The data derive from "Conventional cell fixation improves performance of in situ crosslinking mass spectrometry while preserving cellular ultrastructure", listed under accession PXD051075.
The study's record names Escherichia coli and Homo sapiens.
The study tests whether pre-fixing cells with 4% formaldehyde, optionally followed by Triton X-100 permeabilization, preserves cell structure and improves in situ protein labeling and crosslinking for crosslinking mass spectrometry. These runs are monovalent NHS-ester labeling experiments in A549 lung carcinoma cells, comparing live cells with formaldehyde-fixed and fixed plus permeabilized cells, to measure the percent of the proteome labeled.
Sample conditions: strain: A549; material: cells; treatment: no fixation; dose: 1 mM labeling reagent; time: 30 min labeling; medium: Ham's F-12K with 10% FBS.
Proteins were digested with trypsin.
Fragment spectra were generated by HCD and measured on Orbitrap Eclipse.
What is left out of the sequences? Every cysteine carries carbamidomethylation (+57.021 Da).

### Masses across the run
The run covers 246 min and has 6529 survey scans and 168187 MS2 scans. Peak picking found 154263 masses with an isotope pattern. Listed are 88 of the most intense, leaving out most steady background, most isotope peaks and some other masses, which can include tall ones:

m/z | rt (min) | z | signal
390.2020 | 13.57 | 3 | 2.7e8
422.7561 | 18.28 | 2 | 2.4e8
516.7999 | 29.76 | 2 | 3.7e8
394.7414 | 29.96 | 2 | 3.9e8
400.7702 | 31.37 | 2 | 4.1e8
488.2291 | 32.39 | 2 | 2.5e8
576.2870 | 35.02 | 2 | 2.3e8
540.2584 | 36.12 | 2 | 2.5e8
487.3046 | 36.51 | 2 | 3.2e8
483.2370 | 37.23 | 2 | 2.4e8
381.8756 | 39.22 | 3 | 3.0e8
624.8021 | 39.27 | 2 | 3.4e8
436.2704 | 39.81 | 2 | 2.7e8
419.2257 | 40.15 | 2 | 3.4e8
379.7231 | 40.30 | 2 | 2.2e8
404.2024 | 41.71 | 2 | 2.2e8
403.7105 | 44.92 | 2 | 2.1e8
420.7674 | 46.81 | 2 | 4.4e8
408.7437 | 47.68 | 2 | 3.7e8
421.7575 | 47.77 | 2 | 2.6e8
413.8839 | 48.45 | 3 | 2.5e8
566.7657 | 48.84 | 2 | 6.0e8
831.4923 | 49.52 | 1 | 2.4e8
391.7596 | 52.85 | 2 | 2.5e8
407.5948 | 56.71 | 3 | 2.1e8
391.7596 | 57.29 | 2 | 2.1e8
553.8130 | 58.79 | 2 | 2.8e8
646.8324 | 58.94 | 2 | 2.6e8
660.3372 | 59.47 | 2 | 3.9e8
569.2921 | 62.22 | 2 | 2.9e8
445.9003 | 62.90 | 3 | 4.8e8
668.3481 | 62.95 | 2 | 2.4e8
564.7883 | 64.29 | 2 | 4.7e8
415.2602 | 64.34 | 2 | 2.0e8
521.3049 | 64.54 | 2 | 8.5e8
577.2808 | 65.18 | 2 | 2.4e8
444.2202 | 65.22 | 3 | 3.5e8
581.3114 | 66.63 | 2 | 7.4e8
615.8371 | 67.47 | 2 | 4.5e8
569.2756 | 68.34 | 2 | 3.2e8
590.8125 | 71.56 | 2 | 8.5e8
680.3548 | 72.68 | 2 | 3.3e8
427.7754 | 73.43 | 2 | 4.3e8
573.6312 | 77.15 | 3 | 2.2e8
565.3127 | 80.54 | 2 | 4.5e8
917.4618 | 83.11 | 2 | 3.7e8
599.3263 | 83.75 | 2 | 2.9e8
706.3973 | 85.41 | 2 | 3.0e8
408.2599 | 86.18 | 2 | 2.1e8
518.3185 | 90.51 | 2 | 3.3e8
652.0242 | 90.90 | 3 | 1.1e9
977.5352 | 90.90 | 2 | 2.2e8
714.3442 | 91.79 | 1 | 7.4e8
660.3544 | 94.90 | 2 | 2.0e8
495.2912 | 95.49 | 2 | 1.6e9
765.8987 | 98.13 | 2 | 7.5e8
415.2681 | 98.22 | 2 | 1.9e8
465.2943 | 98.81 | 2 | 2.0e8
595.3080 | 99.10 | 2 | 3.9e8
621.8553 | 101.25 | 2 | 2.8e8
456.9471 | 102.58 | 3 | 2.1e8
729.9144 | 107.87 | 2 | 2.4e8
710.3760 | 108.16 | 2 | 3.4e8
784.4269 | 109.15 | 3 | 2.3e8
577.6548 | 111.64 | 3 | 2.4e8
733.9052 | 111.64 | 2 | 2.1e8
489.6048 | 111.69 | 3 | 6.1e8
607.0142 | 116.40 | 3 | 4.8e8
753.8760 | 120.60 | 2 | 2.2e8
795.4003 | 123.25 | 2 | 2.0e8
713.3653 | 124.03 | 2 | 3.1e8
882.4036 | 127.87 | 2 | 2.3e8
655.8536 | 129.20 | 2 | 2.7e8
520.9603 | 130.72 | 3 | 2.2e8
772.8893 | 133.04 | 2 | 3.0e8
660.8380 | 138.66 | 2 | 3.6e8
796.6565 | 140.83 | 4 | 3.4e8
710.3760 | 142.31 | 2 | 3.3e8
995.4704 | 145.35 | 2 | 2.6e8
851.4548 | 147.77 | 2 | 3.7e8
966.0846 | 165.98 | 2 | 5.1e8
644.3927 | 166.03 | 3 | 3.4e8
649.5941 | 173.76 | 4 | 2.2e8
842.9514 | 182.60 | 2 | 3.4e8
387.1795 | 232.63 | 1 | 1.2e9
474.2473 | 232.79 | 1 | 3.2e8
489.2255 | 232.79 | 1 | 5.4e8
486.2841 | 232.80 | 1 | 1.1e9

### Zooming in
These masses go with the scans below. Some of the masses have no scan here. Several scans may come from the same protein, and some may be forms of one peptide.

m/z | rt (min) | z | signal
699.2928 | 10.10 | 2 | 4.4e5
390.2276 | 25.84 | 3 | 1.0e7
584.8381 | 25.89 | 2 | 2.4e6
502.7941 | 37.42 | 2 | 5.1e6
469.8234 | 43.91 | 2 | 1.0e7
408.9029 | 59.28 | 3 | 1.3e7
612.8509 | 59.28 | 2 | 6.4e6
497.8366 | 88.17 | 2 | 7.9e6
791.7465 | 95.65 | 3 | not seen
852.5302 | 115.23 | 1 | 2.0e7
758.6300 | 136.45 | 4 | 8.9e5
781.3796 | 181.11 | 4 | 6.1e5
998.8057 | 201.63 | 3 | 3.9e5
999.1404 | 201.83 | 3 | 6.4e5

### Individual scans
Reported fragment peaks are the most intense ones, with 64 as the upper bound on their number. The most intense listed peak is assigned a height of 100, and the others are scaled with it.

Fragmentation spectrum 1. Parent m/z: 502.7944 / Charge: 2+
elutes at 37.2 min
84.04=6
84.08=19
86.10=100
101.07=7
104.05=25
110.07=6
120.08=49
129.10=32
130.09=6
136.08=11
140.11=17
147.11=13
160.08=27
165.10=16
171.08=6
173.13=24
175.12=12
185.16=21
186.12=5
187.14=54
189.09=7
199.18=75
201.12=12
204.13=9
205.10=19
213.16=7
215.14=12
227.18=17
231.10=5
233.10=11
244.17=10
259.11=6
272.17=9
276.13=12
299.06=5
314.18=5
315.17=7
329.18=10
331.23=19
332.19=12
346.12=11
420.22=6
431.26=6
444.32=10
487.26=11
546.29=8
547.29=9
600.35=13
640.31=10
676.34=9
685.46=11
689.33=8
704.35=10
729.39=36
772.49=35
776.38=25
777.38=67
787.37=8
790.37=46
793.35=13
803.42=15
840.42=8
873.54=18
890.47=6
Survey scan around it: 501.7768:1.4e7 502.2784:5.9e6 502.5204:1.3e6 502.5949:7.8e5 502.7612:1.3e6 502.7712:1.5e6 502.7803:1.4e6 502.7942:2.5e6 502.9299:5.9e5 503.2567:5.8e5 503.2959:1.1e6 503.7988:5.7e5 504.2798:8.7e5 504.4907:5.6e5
Interpreted peaks: y1 +K at 147.11, y2 +K[Propionyl] at 331.23, y3 +I at 444.32, y5 +GK[Propionyl] at 685.46, y6 +S at 772.49, y7 +T at 873.54, b2 +MT at 233.10, y1-H2O at 129.10, y1-NH3 at 130.09, a2 at 205.10, int. SGK[Propionyl] at 329.18, K-NH3 immonium at 84.08, L/I immonium at 86.10, M immonium at 104.05
Candidate peptides: {"MTSGK[Propionyl]IK[Propionyl]K": 0.75}
Protein: Protein disulfide-isomerase A3 (PDIA3, P30101), if the peptide is right

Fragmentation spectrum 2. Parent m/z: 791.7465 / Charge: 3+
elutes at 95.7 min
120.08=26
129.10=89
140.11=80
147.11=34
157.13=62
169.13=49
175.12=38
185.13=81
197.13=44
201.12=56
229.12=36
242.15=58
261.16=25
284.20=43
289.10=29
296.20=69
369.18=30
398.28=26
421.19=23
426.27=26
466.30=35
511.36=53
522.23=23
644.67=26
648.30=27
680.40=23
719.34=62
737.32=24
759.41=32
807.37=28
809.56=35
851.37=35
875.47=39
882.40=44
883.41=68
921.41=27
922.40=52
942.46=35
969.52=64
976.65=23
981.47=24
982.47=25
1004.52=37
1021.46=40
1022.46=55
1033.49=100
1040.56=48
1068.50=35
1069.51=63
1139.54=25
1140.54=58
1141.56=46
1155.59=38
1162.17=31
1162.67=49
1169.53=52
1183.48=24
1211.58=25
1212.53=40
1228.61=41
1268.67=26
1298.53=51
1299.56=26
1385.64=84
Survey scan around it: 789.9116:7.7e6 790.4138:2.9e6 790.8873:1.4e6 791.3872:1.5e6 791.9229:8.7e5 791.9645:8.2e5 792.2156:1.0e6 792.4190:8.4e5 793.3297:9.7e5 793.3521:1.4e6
Interpreted peaks: y1 +K at 147.11, y2 +N at 261.16, y3 +C at 421.19, y4 +T at 522.23, y6 +TN at 737.32, y7 +N at 851.37, y8 +A at 922.40, y10 +CT at 1183.48, y15 2+ at 883.41, y17 2+ +VP at 981.47, b5 at 511.36, b9 at 976.65, y1-H2O at 129.10, b6-NH3 2+ at 296.20
Candidate peptides: {"LKGIVPLAK[Propionyl]VDCTANTNTCNK": 0.85}
Protein: Protein disulfide-isomerase A3 (PDIA3, P30101)

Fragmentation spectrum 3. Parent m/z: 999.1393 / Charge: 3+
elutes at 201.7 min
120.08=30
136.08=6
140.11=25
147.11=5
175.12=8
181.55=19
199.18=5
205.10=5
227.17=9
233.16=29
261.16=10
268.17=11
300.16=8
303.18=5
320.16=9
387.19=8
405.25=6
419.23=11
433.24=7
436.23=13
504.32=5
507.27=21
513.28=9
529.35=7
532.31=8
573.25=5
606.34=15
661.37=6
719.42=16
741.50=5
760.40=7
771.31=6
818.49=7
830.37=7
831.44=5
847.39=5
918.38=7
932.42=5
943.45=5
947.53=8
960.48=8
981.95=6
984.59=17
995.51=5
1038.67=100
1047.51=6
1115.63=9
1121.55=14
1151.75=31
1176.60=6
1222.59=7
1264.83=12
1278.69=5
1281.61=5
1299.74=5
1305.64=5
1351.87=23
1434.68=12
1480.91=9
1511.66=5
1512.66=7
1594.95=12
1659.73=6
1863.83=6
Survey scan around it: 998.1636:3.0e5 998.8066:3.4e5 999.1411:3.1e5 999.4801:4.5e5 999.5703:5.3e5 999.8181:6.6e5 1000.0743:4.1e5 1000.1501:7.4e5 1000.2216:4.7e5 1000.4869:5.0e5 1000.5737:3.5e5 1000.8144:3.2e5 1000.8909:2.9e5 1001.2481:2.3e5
Interpreted peaks: y1 +K at 147.11, y6 at 760.40, y7 +A at 831.44, y8 +E at 960.48, y9 +S at 1047.51, y11 +SF at 1281.61, y13 +DD at 1511.66, b2 +FI at 261.16, y8-NH3 at 943.45, a2 at 233.16, F immonium at 120.08, y13 iso1 at 1512.66
Candidate peptides: {"FISDK[Propionyl]DASIVGFFDDSFSEAHSEFLK via the M+1 peak": 0.40}
Protein: Protein disulfide-isomerase A3 (PDIA3, P30101), if the peptide is right

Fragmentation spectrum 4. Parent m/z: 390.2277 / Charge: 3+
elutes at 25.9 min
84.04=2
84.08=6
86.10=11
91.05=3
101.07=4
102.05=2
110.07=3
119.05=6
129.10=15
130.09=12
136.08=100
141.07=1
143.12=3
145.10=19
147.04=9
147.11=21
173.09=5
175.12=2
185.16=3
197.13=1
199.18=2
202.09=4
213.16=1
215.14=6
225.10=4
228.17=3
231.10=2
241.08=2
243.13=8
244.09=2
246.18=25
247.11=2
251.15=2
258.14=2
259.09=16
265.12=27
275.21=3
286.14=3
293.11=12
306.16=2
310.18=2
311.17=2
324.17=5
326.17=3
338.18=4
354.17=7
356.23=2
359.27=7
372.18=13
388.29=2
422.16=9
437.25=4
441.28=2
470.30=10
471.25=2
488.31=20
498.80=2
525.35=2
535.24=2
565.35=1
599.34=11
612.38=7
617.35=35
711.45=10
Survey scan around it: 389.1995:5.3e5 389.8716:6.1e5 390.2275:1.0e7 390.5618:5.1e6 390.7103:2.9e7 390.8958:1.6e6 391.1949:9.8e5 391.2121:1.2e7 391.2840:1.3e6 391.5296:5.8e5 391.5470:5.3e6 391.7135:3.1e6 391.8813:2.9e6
Interpreted peaks: y1 +K at 147.11, y2 +K at 275.21, y3 +L at 388.29, y4 +H at 525.35, y5 +S at 612.38, y6 +V at 711.45, y6 2+ at 356.23, y8 2+ +GI at 441.28, y9 2+ +D at 498.80, b2 +TA at 173.09, y1-H2O at 129.10, y1-NH3 at 130.09, a2 at 145.10, K-NH3 immonium at 84.08, L/I immonium at 86.10, H immonium at 110.07
Candidate peptides: {"TADGIVSHLKK": 0.99}
Protein: Protein disulfide-isomerase A3 (PDIA3, P30101)

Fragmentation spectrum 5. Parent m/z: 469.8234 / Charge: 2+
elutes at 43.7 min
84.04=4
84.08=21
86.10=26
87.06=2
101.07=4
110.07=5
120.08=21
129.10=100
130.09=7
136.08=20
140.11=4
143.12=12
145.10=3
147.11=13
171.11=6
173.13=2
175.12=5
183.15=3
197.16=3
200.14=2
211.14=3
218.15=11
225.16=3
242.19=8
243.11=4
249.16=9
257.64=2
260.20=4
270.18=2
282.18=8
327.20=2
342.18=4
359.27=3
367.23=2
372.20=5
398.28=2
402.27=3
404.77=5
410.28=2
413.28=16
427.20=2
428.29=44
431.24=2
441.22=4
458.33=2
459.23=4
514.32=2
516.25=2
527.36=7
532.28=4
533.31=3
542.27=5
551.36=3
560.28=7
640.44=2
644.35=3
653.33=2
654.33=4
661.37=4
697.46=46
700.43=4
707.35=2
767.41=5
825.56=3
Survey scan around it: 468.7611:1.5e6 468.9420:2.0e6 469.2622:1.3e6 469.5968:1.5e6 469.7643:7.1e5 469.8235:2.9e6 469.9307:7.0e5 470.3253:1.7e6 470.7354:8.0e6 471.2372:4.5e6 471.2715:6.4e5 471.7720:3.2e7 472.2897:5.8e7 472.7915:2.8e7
Interpreted peaks: y1 +K at 147.11, y2 +A at 218.15, y4 +PL at 428.29, y5 +V at 527.36, y6 +I at 640.44, y7 +G at 697.46, y8 +K at 825.56, y8 2+ at 413.28, b2 +LK at 242.19, y1-H2O at 129.10, y1-NH3 at 130.09, y2-H2O at 200.14, y4-H2O at 410.28, y8-NH3 2+ at 404.77, b2-NH3 at 225.16, b3-NH3 at 282.18, int. GIV at 270.18, int. GIVP at 367.23, int. KGIV at 398.28, K-NH3 immonium at 84.08, L/I immonium at 86.10
Candidate peptides: {"LKGIVPLAK": 0.99}
Protein: Protein disulfide-isomerase A3 (PDIA3, P30101)
Probable second peptide in the scan: RTNSTFNQVVLK (3+), giving y2 at 260.20, y3 at 359.27, b3 at 372.20, y4 at 458.33, b4 at 459.23, b5 at 560.28, y6 at 700.43, b6 at 707.35

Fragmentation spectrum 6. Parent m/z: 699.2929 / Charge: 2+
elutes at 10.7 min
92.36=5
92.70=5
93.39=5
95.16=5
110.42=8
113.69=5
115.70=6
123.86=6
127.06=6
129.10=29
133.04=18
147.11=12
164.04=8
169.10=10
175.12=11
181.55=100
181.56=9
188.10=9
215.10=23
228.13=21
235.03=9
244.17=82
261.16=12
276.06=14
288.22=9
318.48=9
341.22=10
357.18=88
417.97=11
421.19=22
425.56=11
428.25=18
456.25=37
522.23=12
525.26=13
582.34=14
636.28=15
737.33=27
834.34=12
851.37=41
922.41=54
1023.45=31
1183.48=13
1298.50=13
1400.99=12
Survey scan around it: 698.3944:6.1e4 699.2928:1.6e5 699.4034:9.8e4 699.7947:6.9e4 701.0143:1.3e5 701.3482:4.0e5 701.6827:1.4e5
Compared with scan 2, the neutral mass is about 975.65 Da lighter. Shared peaks include that scan's y1, y2, y3, y4, y6, y7, y8 and y10.
Interpreted peaks: y1 +K at 147.11, y2 +N at 261.16, y3 +C at 421.19, y4 +T at 522.23, y5 +N at 636.28, y6 +T at 737.33, y7 +N at 851.37, y8 +A at 922.41, y9 +T at 1023.45, y10 +C at 1183.48, y11 +D at 1298.50, b2 +VD at 215.10, y1-H2O at 129.10, y7-NH3 at 834.34, C(cam) immonium at 133.04
Candidate peptides: {"VDCTANTNTCNK": 0.99}
Protein: Protein disulfide-isomerase A3 (PDIA3, P30101)

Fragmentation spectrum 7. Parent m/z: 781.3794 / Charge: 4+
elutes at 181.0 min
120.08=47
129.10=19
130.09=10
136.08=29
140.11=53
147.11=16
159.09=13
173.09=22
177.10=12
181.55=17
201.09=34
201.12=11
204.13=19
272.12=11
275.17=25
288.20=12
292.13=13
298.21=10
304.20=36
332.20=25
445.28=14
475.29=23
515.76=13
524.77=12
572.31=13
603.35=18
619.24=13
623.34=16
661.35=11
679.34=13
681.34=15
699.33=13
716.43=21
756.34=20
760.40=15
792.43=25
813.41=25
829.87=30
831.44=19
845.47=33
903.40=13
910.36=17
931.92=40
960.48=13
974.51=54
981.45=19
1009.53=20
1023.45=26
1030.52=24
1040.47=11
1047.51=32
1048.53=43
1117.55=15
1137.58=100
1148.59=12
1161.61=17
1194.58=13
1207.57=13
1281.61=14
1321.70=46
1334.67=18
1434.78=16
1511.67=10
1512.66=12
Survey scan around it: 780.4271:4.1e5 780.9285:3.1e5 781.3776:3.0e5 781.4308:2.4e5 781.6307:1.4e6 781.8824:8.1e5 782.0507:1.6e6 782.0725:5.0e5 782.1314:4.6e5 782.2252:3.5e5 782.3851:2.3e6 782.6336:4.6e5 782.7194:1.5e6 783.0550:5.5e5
Interpreted peaks: y1 +K at 147.11, y3 2+ +FL at 204.13, y5 +SE at 623.34, y6 +H at 760.40, y7 +A at 831.44, y8 +E at 960.48, y9 +S at 1047.51, y10 +F at 1194.58, y11 +S at 1281.61, y13 +DD at 1511.67, y13 2+ at 756.34, y14 2+ +F at 829.87, y15 2+ +F at 903.40, y16 2+ +G at 931.92, y17 2+ +V at 981.45, b2 +K[Propionyl]F at 332.20, b3 +I at 445.28, b9 at 1048.53, b9 2+ at 524.77, b10 +I at 1161.61, y1-H2O at 129.10, y1-NH3 at 130.09, b9-H2O at 1030.52, b9-H2O 2+ at 515.76, b10-H2O 2+ at 572.31, a2 at 304.20, int. EA-CO at 173.09, int. EA at 201.09, int. IS at 201.12, F immonium at 120.08, y13 iso1 at 1512.66
Candidate peptides: {"K[Propionyl]FISDKDASIVGFFDDSFSEAHSEFLK": 0.90}
Protein: Protein disulfide-isomerase A3 (PDIA3, P30101)

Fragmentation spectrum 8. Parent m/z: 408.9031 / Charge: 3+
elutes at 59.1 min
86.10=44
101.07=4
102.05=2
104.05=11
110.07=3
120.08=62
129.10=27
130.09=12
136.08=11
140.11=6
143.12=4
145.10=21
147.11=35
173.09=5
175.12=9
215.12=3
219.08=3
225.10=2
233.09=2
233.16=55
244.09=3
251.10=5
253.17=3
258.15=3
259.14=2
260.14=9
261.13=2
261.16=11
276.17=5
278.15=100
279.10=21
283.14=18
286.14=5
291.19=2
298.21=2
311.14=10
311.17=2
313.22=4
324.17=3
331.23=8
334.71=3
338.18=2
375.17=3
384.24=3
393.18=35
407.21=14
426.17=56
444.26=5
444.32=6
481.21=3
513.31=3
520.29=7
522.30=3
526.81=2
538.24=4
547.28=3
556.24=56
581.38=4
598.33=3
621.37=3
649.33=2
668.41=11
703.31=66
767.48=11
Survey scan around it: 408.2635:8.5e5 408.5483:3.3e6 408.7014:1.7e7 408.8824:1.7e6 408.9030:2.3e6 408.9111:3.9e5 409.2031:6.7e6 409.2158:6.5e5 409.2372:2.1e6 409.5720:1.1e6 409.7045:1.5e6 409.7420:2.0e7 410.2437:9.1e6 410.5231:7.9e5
Against scan 4, the neutral mass is about 56.03 Da heavier. The peaks in common include that scan's b2 and y1. Moved by the same mass: scan 4's y2 to 331.23, y3 to 444.32, y4 to 581.38, y5 to 668.41, y6 to 767.48.
Interpreted peaks: y1 +K at 147.11, y2 +K[Propionyl] at 331.23, y3 +L at 444.32, y4 +H at 581.38, y4 2+ at 291.19, y5 +S at 668.41, y5 2+ at 334.71, y6 +V at 767.48, y6 2+ at 384.24, y9 2+ +DGI at 526.81, b2 +TA at 173.09, y1-H2O at 129.10, y1-NH3 at 130.09, y2-H2O at 313.22, a2 at 145.10, int. ADG at 244.09, int. DGI at 286.14, int. VSH at 324.17, int. SHL at 338.18, int. SHLK[Propionyl] at 522.30, L/I immonium at 86.10, H immonium at 110.07
Candidate peptides: {"TADGIVSHLK[Propionyl]K": 0.90}
Protein: Protein disulfide-isomerase A3 (PDIA3, P30101)

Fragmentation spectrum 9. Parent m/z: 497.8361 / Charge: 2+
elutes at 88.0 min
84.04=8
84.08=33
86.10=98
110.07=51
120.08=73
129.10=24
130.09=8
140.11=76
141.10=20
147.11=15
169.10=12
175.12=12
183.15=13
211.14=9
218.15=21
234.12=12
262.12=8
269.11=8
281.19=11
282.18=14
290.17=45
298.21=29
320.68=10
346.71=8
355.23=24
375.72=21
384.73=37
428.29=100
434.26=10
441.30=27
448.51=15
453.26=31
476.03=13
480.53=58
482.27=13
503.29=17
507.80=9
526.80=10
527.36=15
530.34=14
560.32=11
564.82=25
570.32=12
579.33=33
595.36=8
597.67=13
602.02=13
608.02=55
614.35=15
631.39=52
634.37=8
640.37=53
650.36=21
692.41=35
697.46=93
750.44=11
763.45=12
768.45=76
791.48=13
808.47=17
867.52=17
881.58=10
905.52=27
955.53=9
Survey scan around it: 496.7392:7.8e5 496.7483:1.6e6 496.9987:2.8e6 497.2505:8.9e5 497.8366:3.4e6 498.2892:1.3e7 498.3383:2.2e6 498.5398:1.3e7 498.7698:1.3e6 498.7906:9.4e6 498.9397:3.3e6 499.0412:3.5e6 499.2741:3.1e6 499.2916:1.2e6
Relative to scan 5, this peptide measures about 56.03 Da heavier. The peaks in common include scan 5's y1, y2, y4, y5 and y7. Moved by the same mass, divided by the ion's charge: that scan's b2 to 298.21, y8 to 881.58, y8 2+ to 441.30.
Interpreted peaks: y1 +K at 147.11, y2 +A at 218.15, y4 +PL at 428.29, y5 +V at 527.36, y7 +GI at 697.46, y8 +K[Propionyl] at 881.58, y8 2+ at 441.30, b2 +LK[Propionyl] at 298.21, b3 +G at 355.23, y1-H2O at 129.10, y1-NH3 at 130.09, b2-NH3 at 281.19, int. PLA at 282.18, K-NH3 immonium at 84.08, L/I immonium at 86.10
Candidate peptides: {"LK[Propionyl]GIVPLAK": 0.90}
Protein: Protein disulfide-isomerase A3 (PDIA3, P30101)

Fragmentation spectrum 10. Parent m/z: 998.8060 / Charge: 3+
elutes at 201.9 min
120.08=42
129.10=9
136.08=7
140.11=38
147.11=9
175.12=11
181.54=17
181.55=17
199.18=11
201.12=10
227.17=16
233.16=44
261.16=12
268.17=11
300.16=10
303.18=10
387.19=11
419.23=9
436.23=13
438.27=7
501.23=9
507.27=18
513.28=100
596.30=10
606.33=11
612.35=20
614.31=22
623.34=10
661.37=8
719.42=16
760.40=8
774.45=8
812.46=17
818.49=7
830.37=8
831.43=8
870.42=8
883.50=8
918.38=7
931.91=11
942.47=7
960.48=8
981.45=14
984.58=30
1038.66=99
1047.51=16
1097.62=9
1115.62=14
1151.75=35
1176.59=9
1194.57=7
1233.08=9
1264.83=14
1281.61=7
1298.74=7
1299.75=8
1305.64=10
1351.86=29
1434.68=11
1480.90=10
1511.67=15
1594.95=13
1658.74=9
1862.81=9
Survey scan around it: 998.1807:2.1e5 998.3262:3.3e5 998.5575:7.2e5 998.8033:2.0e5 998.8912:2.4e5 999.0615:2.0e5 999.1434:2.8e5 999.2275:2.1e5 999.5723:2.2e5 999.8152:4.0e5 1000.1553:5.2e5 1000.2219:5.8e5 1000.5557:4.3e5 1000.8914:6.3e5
Relative to scan 7, the neutral mass is about 128.09 Da lighter. Recurring here: scan 7's y7, y8, y9, y10, y11, y13, y16 2+ and y17 2+.
Interpreted peaks: y1 +K at 147.11, y5 at 623.34, y6 +H at 760.40, y7 +A at 831.43, y8 +E at 960.48, y9 +S at 1047.51, y10 +F at 1194.57, y11 +S at 1281.61, y13 +DD at 1511.67, y14 +F at 1658.74, y16 +GF at 1862.81, y16 2+ at 931.91, y17 2+ +V at 981.45, b2 +FI at 261.16, y1-H2O at 129.10, y8-H2O at 942.47, a2 at 233.16, int. SDK[Propionyl] at 387.19, F immonium at 120.08
Candidate peptides: {"FISDK[Propionyl]DASIVGFFDDSFSEAHSEFLK": 0.90}
Protein: Protein disulfide-isomerase A3 (PDIA3, P30101)

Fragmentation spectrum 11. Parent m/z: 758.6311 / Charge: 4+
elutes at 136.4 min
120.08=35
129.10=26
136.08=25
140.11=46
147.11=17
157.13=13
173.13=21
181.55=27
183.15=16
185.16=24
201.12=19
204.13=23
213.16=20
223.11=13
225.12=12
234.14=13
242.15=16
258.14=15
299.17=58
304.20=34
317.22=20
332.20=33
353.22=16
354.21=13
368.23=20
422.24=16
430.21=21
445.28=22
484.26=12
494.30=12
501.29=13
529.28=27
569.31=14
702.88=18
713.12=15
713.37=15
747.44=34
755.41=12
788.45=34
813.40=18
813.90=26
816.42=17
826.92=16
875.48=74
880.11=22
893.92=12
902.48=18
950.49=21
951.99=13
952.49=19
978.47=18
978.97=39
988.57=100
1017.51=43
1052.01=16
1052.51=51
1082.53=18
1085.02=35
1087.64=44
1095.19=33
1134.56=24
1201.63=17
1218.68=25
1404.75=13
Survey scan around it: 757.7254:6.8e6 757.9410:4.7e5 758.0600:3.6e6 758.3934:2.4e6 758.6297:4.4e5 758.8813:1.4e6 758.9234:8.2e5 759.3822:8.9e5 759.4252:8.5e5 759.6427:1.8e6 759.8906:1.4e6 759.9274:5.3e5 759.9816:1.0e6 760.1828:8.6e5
Interpreted peaks: y1 +K at 147.11, y2 +G at 204.13, y14 2+ at 813.40, y17 2+ +GIC at 978.47, y18 2+ +F at 1052.01, b2 +K[Propionyl]F at 332.20, b3 +I at 445.28, b6 +QEN at 816.42, y1-H2O at 129.10, a1 at 157.13, a2 at 304.20, F immonium at 120.08, y14 2+ iso1 at 813.90, y17 2+ iso1 at 978.97
Candidate peptides: {"K[Propionyl]FIQENIFGICPHMTEDNKDLIQGK": 0.40}
Protein: Protein disulfide-isomerase A3 (PDIA3, P30101), if the peptide is right

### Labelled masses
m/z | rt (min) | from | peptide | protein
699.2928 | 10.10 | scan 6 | VDCTANTNTCNK | PDIA3
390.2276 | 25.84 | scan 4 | TADGIVSHLKK | PDIA3
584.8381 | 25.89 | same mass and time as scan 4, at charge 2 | TADGIVSHLKK | PDIA3
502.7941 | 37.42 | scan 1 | MTSGK[Propionyl]IK[Propionyl]K (uncertain) | PDIA3, if the peptide is right
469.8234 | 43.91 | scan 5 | LKGIVPLAK | PDIA3
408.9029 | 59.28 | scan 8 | TADGIVSHLK[Propionyl]K | PDIA3
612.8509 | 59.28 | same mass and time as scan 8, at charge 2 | TADGIVSHLK[Propionyl]K | PDIA3
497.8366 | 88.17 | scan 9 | LK[Propionyl]GIVPLAK | PDIA3
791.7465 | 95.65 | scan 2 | LKGIVPLAK[Propionyl]VDCTANTNTCNK | PDIA3
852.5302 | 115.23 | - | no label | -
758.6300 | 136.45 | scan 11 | K[Propionyl]FIQENIFGICPHMTEDNKDLIQGK (only a guess) | PDIA3, if the peptide is right
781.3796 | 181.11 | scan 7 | K[Propionyl]FISDKDASIVGFFDDSFSEAHSEFLK | PDIA3
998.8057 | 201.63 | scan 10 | FISDK[Propionyl]DASIVGFFDDSFSEAHSEFLK | PDIA3
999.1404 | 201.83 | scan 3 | FISDK[Propionyl]DASIVGFFDDSFSEAHSEFLK via the M+1 peak (only a guess) | PDIA3, if the peptide is right

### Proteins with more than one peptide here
- Scans 2, 4, 5, 6, 7, 8, 9 and 10: 6 peptides of Protein disulfide-isomerase A3 (PDIA3, P30101). These scans cover residues 74-94, 120-130 and 147-173 of its 505 residues. Scans 1, 3 and 11 may belong here too.